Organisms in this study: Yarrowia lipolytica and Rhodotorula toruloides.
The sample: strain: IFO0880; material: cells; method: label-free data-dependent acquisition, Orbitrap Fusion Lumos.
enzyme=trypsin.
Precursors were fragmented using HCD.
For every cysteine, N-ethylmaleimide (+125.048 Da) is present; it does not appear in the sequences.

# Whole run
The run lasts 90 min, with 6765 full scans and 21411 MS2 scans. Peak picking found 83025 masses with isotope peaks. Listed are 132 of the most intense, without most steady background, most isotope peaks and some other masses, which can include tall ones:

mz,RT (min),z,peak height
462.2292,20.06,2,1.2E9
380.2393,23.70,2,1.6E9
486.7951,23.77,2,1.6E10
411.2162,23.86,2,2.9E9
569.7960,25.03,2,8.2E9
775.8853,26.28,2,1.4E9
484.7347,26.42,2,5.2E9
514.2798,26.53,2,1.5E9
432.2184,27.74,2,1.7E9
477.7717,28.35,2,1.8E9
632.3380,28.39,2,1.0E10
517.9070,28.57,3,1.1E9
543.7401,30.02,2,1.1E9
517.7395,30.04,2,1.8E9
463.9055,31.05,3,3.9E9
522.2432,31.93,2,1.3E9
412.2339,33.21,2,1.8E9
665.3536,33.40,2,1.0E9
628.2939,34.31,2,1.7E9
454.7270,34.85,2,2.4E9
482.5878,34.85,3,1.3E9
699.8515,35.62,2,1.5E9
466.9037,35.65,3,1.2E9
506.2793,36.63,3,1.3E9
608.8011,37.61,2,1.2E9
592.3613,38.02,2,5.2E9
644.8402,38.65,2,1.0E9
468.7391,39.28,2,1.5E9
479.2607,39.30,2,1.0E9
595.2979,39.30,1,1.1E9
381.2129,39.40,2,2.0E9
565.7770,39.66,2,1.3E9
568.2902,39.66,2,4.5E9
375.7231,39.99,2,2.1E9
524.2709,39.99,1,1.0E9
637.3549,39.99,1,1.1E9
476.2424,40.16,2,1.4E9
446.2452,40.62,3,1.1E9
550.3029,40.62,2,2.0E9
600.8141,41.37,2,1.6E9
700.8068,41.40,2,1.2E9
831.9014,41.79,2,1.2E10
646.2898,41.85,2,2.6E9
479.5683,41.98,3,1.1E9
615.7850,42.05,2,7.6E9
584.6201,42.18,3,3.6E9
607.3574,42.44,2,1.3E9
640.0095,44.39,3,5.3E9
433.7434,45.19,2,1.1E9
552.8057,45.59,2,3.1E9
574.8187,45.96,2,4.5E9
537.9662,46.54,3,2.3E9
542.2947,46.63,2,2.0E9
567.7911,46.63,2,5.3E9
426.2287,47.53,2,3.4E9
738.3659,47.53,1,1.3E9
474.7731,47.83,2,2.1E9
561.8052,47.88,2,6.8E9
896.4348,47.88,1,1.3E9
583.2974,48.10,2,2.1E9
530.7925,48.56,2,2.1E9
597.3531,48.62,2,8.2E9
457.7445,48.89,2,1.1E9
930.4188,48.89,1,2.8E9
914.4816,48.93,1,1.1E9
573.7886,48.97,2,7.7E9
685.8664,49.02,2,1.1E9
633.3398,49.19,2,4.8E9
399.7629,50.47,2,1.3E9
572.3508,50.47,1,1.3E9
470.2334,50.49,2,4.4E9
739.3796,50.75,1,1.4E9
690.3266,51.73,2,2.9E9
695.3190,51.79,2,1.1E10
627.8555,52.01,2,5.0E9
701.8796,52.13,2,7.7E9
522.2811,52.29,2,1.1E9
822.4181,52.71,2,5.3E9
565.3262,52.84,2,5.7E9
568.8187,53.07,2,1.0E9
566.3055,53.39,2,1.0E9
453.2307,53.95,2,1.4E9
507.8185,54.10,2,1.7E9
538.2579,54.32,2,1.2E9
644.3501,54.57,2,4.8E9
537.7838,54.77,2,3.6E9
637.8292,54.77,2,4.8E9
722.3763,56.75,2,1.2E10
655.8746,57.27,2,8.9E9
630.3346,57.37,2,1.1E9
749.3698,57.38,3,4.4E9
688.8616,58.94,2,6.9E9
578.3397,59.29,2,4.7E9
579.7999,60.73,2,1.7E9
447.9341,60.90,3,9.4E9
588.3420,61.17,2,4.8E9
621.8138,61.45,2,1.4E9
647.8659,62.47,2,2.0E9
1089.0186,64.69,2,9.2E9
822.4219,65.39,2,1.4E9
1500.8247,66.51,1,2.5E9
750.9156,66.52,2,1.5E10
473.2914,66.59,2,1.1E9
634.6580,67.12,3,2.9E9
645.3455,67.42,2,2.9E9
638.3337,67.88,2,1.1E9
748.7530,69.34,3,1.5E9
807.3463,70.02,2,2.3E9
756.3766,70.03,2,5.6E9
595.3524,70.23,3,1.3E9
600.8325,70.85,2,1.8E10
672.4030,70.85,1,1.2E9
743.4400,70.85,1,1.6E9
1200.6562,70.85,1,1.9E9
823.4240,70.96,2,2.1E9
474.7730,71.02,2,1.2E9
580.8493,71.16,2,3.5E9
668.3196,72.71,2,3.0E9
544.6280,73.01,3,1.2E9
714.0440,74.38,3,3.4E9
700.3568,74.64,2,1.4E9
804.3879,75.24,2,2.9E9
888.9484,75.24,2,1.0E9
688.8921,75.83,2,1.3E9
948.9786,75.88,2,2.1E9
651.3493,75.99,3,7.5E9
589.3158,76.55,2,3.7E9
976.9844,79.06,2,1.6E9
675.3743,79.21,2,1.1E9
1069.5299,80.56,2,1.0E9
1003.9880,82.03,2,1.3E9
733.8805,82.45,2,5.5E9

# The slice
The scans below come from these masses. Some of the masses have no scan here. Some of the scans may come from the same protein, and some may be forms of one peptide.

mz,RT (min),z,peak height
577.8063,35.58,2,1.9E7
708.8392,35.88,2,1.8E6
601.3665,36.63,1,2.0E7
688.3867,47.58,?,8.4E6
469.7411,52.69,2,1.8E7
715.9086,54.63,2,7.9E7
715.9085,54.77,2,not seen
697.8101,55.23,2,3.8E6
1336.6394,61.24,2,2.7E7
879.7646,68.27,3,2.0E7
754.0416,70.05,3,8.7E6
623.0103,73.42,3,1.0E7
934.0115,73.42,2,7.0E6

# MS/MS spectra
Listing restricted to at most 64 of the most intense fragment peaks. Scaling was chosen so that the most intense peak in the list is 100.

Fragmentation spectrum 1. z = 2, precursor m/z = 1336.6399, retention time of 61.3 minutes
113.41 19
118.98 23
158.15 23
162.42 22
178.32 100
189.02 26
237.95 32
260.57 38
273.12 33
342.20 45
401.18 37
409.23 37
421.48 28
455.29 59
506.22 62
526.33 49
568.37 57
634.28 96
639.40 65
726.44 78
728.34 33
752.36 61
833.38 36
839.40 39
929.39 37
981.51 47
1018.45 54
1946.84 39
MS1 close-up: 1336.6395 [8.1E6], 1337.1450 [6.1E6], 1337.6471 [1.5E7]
Annotated peaks:
* 273.12 = y3-18
* 342.20 = int(IVE)
* 401.18 = int(SNAQ)
* 455.29 = b4
* 506.22 = y5
* 568.37 = b5
* 634.28 = y6
* 639.40 = b6
* 726.44 = b7
* 833.38 = y8
* 1018.45 = y10
* 1946.84 = y20
Putative peptide: LIVELASPAGSSSNAQEGQAQQQSGQS - 0.90
Protein: non-specific serine/threonine protein kinase (FGENESH: predicted gene_9.447, A0A0K3CLB2)

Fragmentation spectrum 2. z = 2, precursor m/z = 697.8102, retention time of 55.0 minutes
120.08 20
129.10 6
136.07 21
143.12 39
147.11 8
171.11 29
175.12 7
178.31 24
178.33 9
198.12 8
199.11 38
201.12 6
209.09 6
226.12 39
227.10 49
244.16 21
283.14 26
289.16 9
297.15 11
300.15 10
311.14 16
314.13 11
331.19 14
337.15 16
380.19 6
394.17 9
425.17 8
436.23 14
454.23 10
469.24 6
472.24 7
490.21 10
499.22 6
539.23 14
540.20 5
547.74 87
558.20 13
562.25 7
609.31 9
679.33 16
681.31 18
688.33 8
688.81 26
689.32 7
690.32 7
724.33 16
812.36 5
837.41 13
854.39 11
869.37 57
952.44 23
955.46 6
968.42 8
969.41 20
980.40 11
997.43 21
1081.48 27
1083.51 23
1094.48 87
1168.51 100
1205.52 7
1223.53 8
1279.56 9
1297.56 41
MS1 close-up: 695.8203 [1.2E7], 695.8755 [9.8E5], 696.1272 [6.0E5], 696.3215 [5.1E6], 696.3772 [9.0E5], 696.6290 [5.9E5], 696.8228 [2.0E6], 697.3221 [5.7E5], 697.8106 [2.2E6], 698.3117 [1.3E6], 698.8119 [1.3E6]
Annotated peaks:
* 120.08 = F immonium
* 129.10 = y1-18
* 147.11 = y1
* 199.11 = a2
* 209.09 = b2-18
* 227.10 = b2
* 244.16 = y2
* 314.13 = b3
* 331.19 = y3
* 425.17 = b4-18
* 558.20 = b5
* 609.31 = y5
* 688.81 = precursor-18^2
* 724.33 = y6
* 837.41 = y7
* 952.44 = y8
* 1081.48 = y9
* 1168.51 = y10
* 1297.56 = y11
Putative peptide: PESEDIDMFSPK - 0.99
Protein: ubiquitinyl hydrolase 1 (FGENESH: predicted gene_1.391, A0A0K3C7S1)

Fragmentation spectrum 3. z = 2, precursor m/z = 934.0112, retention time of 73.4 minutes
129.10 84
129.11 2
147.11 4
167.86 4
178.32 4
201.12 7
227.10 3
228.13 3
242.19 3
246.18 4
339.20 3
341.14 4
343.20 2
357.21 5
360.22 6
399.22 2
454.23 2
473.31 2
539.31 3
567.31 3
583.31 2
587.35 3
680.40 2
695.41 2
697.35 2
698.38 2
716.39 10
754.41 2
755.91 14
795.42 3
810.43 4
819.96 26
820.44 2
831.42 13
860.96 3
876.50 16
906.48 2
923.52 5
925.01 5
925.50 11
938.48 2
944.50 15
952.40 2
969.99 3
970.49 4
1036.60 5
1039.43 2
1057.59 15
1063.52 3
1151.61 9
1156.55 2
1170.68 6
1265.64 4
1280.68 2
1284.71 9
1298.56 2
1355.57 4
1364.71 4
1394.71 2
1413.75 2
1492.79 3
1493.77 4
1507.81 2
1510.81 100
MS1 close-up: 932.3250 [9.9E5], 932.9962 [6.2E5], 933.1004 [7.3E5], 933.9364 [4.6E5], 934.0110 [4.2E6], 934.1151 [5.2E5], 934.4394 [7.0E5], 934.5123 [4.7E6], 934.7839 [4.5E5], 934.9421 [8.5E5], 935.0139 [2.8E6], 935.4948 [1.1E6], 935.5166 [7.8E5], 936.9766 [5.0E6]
Annotated peaks:
* 129.10 = y1-18
* 147.11 = y1
* 201.12 = a2
* 227.10 = int(PE)
* 228.13 = int(NL)
* 242.19 = int(LK)
* 246.18 = y2
* 339.20 = b3-18
* 341.14 = int(PEN)
* 343.20 = y3-17
* 357.21 = b3
* 360.22 = y3
* 454.23 = int(PENL)
* 473.31 = y4
* 567.31 = b10-18^2
* 583.31 = b5
* 587.35 = y5
* 697.35 = b6
* 698.38 = y6-18
* 716.39 = y6
* 754.41 = b13^2
* 755.91 = y13^2
* 810.43 = b7
* 819.96 = y14^2
* 831.42 = y7
* 860.96 = b15^2
* 876.50 = y15^2
* 906.48 = b8-17
* 923.52 = b8
* 925.01 = precursor-18^2
* 925.50 = precursor-17^2
* 944.50 = y8
* 1036.60 = b9
* 1057.59 = y9
* 1151.61 = b10
* 1170.68 = y10
* 1280.68 = b11
* 1284.71 = y11
* 1394.71 = b12
* 1413.75 = y12
* 1492.79 = y13-18
* 1493.77 = y13-17
* 1507.81 = b13
* 1510.81 = y13
Putative peptide: DLKPENLLLDENLNVK - 0.99
Protein: non-specific serine/threonine protein kinase (FGENESH: predicted gene_9.447, A0A0K3CLB2)

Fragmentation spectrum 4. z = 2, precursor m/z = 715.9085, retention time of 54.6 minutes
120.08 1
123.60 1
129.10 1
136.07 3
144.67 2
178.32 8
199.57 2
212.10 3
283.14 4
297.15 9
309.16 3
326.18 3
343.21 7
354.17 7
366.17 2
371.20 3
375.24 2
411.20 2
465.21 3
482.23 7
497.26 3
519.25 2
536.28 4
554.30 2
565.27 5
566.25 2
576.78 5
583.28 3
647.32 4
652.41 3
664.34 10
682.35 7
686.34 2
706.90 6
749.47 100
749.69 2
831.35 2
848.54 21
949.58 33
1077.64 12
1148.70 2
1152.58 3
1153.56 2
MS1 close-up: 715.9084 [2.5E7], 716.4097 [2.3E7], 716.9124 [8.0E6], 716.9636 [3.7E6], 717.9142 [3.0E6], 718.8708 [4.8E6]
Annotated peaks:
* 212.10 = int(GGP)
* 283.14 = b4
* 297.15 = int(PAQ)
* 326.18 = y3-17
* 343.21 = y3
* 354.17 = b5
* 375.24 = y7^2
* 465.21 = b6-17
* 482.23 = b6
* 565.27 = b7-18
* 566.25 = b7-17
* 583.28 = b7
* 652.41 = y6
* 664.34 = b8-18
* 682.35 = b8
* 706.90 = precursor-18^2
* 749.47 = y7
* 848.54 = y8
* 949.58 = y9
* 1077.64 = y10
Putative peptide: AGGPAQTVPPLVAPR - 0.99
Protein: BY PROTMAP: gi|472585391|gb|EMS22945.1| cyclin-dependent protein kinase [Rhodosporidium toruloides NP11] gi|647399498|emb|CDR44325.1| RHTO0S09e02630g1_1 [Rhodosporidium toruloides] (FGENESH: predicted gene_11.236, A0A0K3CJM9)

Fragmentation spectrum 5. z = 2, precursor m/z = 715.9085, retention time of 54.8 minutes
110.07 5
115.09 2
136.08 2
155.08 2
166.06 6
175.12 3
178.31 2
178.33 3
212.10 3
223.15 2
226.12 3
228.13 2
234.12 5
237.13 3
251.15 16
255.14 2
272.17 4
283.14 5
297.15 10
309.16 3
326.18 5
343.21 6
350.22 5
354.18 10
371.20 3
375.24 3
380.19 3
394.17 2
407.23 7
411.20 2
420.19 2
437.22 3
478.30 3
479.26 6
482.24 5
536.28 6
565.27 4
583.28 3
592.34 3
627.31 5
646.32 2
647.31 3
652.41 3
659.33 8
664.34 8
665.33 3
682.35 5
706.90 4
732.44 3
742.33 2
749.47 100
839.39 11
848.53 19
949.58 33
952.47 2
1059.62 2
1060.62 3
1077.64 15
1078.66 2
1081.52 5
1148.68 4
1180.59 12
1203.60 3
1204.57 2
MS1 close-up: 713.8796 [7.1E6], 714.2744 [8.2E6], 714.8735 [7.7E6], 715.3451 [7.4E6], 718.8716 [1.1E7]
Same precursor as scan 4 and at about the same time. Shared peaks include that scan's b8, y3, y6, y7, y7^2, y8, y9 and y10.
Annotated peaks:
* 155.08 = int(GP)
* 175.12 = y1
* 212.10 = int(GGP)
* 226.12 = int(GPA)
* 255.14 = y2-17
* 272.17 = y2
* 283.14 = b4
* 297.15 = int(PAQ)
* 326.18 = y3-17
* 343.21 = y3
* 354.18 = b5
* 375.24 = y7^2
* 478.30 = int(PPLVA)
* 482.24 = b6
* 565.27 = b7-18
* 583.28 = b7
* 652.41 = y6
* 664.34 = b8-18
* 665.33 = b8-17
* 682.35 = b8
* 706.90 = precursor-18^2
* 732.44 = y7-17
* 749.47 = y7
* 848.53 = y8
* 949.58 = y9
* 1059.62 = y10-18
* 1060.62 = y10-17
* 1077.64 = y10
* 1148.68 = y11
Putative peptide: AGGPAQTVPPLVAPR - 0.99
Protein: BY PROTMAP: gi|472585391|gb|EMS22945.1| cyclin-dependent protein kinase [Rhodosporidium toruloides NP11] gi|647399498|emb|CDR44325.1| RHTO0S09e02630g1_1 [Rhodosporidium toruloides] (FGENESH: predicted gene_11.236, A0A0K3CJM9)

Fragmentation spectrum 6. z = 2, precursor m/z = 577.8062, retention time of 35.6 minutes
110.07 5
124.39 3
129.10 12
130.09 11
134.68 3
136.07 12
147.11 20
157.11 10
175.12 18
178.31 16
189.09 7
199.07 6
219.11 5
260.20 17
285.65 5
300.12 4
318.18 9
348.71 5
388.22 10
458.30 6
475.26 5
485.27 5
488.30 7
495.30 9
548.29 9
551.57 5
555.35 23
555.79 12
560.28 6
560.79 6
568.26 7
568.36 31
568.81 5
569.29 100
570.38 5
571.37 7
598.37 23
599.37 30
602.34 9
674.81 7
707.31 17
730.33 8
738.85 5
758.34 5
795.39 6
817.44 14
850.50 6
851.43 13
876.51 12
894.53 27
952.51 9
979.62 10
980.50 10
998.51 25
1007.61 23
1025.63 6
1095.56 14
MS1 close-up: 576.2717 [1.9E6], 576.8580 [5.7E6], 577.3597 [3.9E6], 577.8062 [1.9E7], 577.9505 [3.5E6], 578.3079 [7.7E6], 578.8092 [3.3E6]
Annotated peaks:
* 136.07 = Y immonium
* 157.11 = y1-18
* 175.12 = y1
* 488.30 = b4
* 568.81 = precursor-18^2
* 569.29 = precursor-17^2
* 602.34 = b5
* 817.44 = b7
* 851.43 = y7
* 952.51 = a8
* 980.50 = b8
* 998.51 = y8
Putative peptide: RFALNTNYR - 0.99
Protein: Protein mago nashi (FGENESH: predicted gene_7.502, A0A0K3CM30)

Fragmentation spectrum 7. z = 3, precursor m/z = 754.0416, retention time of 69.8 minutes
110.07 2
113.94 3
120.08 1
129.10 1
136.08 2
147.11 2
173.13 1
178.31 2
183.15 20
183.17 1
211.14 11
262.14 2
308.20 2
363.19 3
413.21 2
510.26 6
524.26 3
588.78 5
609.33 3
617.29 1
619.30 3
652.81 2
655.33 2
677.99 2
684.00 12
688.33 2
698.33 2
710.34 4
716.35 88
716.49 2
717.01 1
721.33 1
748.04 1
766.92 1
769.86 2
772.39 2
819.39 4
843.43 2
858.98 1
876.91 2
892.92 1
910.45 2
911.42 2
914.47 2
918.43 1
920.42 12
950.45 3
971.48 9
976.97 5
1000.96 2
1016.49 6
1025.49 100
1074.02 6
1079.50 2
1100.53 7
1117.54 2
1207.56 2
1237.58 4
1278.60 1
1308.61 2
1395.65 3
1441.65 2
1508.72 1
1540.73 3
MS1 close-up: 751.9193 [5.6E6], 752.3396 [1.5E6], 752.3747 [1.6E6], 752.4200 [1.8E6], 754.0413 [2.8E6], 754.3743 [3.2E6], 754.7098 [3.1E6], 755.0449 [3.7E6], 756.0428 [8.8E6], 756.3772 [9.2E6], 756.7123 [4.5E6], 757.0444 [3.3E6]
Annotated peaks:
* 110.07 = H immonium
* 120.08 = F immonium
* 129.10 = y1-18
* 136.08 = Y immonium
* 147.11 = y1
* 183.15 = a2
* 211.14 = b2
* 262.14 = y2
* 308.20 = b3
* 363.19 = y3
* 413.21 = y7-18^2
* 510.26 = y4
* 609.33 = y5
* 619.30 = y11^2
* 655.33 = int(PISDEL)
* 684.00 = y19^3
* 698.33 = y13^2
* 716.35 = y20^3
* 748.04 = precursor-18^3
* 772.39 = y6
* 819.39 = y15^2
* 843.43 = y7
* 876.91 = y16^2
* 911.42 = y17-18^2
* 914.47 = y8
* 920.42 = y17^2
* 971.48 = y9
* 976.97 = y18^2
* 1016.49 = y19-18^2
* 1025.49 = y19^2
* 1074.02 = y20^2
* 1100.53 = y10
* 1237.58 = y11
* 1308.61 = y12
* 1395.65 = y13
Putative peptide: LPPISDELSAHEGAAYVFTDK - 0.99
Protein: ubiquitinyl hydrolase 1 (FGENESH: predicted gene_1.391, A0A0K3C7S1)

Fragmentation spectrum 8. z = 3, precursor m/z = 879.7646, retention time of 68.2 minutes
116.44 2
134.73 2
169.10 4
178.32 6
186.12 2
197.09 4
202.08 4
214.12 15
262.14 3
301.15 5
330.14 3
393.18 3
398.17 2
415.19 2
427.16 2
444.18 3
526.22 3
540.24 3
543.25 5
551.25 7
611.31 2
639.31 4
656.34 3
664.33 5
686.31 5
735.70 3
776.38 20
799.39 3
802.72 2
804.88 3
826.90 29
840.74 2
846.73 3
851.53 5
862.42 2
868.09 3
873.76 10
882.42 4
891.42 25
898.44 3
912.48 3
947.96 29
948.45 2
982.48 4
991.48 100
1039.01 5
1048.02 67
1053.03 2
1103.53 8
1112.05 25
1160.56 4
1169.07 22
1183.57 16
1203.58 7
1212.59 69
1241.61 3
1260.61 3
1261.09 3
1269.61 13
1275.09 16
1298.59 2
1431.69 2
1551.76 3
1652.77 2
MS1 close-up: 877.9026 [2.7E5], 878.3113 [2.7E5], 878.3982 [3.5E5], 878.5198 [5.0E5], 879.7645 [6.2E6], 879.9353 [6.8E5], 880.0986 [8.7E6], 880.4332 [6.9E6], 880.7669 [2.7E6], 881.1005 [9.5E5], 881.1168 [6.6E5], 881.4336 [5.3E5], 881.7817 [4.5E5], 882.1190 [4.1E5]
Annotated peaks:
* 186.12 = a2
* 197.09 = y3^2
* 202.08 = int(NS)
* 214.12 = b2
* 262.14 = y2
* 301.15 = b3
* 330.14 = int(SNQ)
* 393.18 = y3
* 398.17 = b4-17
* 415.19 = b4
* 444.18 = int(NSNQ)
* 526.22 = b5-17
* 543.25 = b5
* 551.25 = y5
* 639.31 = b6-17
* 656.34 = b6
* 664.33 = y6
* 776.38 = y14^2
* 826.90 = y15^2
* 873.76 = precursor-18^3
* 882.42 = y16-18^2
* 891.42 = y16^2
* 898.44 = y8
* 947.96 = y17^2
* 982.48 = y18-18^2
* 991.48 = y18^2
* 1039.01 = y19-18^2
* 1048.02 = y19^2
* 1103.53 = y20-17^2
* 1112.05 = y20^2
* 1160.56 = y21-17^2
* 1169.07 = y21^2
* 1183.57 = y11
* 1203.58 = y22-18^2
* 1212.59 = y22^2
* 1260.61 = y23-18^2
* 1261.09 = y23-17^2
* 1269.61 = y23^2
* 1298.59 = y12
Putative peptide: VNSNQLSLETPRN(deam)GVEYALGTMDK - 0.98
Protein: NADH-ubiquinone oxidoreductase 20 kDa subunit (AAT19DRAFT_8699, A0A2T0AHZ3)

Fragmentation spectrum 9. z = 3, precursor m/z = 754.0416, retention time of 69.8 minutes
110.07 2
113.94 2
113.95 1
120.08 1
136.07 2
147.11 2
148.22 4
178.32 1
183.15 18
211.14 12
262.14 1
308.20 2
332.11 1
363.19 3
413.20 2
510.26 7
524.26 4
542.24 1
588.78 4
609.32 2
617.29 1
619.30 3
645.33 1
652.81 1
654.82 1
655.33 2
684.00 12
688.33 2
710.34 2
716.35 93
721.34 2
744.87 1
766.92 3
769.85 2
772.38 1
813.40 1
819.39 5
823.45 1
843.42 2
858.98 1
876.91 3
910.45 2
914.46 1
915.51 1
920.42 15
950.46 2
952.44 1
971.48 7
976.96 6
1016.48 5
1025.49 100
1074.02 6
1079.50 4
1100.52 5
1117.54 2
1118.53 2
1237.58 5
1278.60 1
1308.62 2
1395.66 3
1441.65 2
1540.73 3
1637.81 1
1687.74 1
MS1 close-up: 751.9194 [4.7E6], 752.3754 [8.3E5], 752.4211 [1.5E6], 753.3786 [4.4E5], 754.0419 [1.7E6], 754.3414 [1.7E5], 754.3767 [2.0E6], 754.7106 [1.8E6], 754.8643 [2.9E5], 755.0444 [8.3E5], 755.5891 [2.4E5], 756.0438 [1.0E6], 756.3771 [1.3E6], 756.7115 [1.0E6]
The same precursor as scan 7 and at about the same time. The peaks in common include scan 7's y15^2, y16^2, y17^2, y18^2, y19^2, y19^3, y20^2 and y20^3.
Annotated peaks:
* 110.07 = H immonium
* 120.08 = F immonium
* 136.07 = Y immonium
* 147.11 = y1
* 183.15 = a2
* 211.14 = b2
* 262.14 = y2
* 308.20 = b3
* 332.11 = int(SDE)
* 363.19 = y3
* 413.20 = int(PISD)
* 510.26 = y4
* 542.24 = int(PISDE)
* 609.32 = y5
* 619.30 = y11^2
* 645.33 = b12^2
* 654.82 = y12^2
* 655.33 = int(PISDEL)
* 684.00 = y19^3
* 716.35 = y20^3
* 744.87 = b15^2
* 772.38 = y6
* 819.39 = y15^2
* 843.42 = y7
* 876.91 = y16^2
* 914.46 = y8
* 920.42 = y17^2
* 971.48 = y9
* 976.96 = y18^2
* 1016.48 = y19-18^2
* 1025.49 = y19^2
* 1074.02 = y20^2
* 1100.52 = y10
* 1237.58 = y11
* 1308.62 = y12
* 1395.66 = y13
Putative peptide: LPPISDELSAHEGAAYVFTDK - 0.99
Protein: ubiquitinyl hydrolase 1 (FGENESH: predicted gene_1.391, A0A0K3C7S1)

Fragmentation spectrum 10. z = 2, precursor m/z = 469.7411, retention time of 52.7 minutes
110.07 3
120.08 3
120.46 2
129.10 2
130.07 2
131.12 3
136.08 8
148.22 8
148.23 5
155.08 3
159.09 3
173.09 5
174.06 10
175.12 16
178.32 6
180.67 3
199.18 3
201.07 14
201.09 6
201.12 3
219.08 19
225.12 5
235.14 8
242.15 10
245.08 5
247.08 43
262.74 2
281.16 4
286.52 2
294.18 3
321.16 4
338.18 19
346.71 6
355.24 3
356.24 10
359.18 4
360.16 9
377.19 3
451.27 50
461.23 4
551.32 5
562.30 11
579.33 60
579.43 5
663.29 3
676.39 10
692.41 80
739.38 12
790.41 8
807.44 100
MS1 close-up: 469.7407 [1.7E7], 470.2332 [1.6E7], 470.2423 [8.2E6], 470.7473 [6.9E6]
Annotated peaks:
* 136.08 = Y immonium
* 175.12 = y1
* 219.08 = a2
* 242.15 = int(LQ)
* 247.08 = b2
* 338.18 = y2
* 346.71 = y5^2
* 355.24 = int(LQL)
* 360.16 = b3
* 451.27 = y3
* 461.23 = precursor-17^2
* 562.30 = y4-17
* 579.33 = y4
* 692.41 = y5
* 790.41 = y6-17
* 807.44 = y6
Putative peptide: MDLQLYR - 0.99
Protein: non-specific serine/threonine protein kinase (FGENESH: predicted gene_9.447, A0A0K3CLB2)

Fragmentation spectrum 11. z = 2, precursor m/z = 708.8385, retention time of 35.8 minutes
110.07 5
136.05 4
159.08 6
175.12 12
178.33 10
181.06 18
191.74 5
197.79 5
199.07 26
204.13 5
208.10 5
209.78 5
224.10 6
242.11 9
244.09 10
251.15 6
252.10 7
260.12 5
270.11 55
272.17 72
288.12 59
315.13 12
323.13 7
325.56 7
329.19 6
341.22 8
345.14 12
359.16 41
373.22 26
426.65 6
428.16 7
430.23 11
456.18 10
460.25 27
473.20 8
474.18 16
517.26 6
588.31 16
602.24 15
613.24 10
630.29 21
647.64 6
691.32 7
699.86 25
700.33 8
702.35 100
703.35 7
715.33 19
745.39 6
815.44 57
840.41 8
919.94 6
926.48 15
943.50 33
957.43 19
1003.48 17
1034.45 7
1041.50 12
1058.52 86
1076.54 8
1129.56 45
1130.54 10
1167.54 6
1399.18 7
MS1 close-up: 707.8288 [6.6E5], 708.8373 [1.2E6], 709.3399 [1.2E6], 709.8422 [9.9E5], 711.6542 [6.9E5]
Annotated peaks:
* 159.08 = int(SA)
* 175.12 = y1
* 199.07 = b2-18
* 244.09 = int(DQ)
* 260.12 = a3
* 270.11 = b3-18
* 272.17 = y2
* 288.12 = b3
* 315.13 = int(ADQ)
* 345.14 = int(SAAD)
* 359.16 = b4
* 373.22 = y3
* 460.25 = y4
* 474.18 = b5
* 588.31 = y5
* 602.24 = b6
* 700.33 = precursor-17^2
* 702.35 = y6
* 715.33 = b7
* 815.44 = y7
* 943.50 = y8
* 957.43 = b9
* 1041.50 = y9-17
* 1058.52 = y9
* 1129.56 = y10
Putative peptide: (ac)-SSAADQINQSTPR - 0.99
Protein: Intradiol ring-cleavage dioxygenase (AAT19DRAFT_12306, A0A2T0AFV7)

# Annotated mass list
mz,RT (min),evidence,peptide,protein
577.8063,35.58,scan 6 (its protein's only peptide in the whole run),RFALNTNYR,Protein mago nashi (A0A0K3CM30) (rests on one peptide)
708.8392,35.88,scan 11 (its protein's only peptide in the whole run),(ac)-SSAADQINQSTPR,Intradiol ring-cleavage dioxygenase (A0A2T0AFV7) (rests on one peptide)
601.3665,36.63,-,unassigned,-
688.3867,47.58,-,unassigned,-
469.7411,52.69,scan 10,MDLQLYR,non-specific serine/threonine protein kinase (A0A0K3CLB2)
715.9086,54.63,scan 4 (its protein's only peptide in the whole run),AGGPAQTVPPLVAPR,BY PROTMAP: gi|472585391|gb|EMS22945.1| cyclin-dependent protein kinase [Rhodosporidium toruloides NP11] gi|647399498|emb|CDR44325.1| RHTO0S09e02630g1_1 [Rhodosporidium toruloides] (A0A0K3CJM9) (rests on one peptide)
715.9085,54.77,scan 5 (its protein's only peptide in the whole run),AGGPAQTVPPLVAPR,BY PROTMAP: gi|472585391|gb|EMS22945.1| cyclin-dependent protein kinase [Rhodosporidium toruloides NP11] gi|647399498|emb|CDR44325.1| RHTO0S09e02630g1_1 [Rhodosporidium toruloides] (A0A0K3CJM9) (rests on one peptide)
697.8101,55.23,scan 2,PESEDIDMFSPK,ubiquitinyl hydrolase 1 (A0A0K3C7S1)
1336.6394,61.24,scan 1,LIVELASPAGSSSNAQEGQAQQQSGQS,non-specific serine/threonine protein kinase (A0A0K3CLB2)
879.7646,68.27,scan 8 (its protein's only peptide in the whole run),VNSNQLSLETPRN(deam)GVEYALGTMDK,NADH-ubiquinone oxidoreductase 20 kDa subunit (A0A2T0AHZ3) (rests on one peptide)
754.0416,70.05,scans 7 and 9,LPPISDELSAHEGAAYVFTDK,ubiquitinyl hydrolase 1 (A0A0K3C7S1)
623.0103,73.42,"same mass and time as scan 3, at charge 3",DLKPENLLLDENLNVK,non-specific serine/threonine protein kinase (A0A0K3CLB2)
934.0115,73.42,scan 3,DLKPENLLLDENLNVK,non-specific serine/threonine protein kinase (A0A0K3CLB2)

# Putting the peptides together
- Scans 1, 3 and 10: 3 peptides of non-specific serine/threonine protein kinase (FGENESH: predicted gene_9.447, A0A0K3CLB2). These scans cover residues 154-169, 669-675 and 836-862 of its 862 residues.
- Scans 2, 7 and 9: 2 peptides of ubiquitinyl hydrolase 1 (FGENESH: predicted gene_1.391, A0A0K3C7S1). These scans cover residues 315-335 and 993-1004 of its 1438 residues.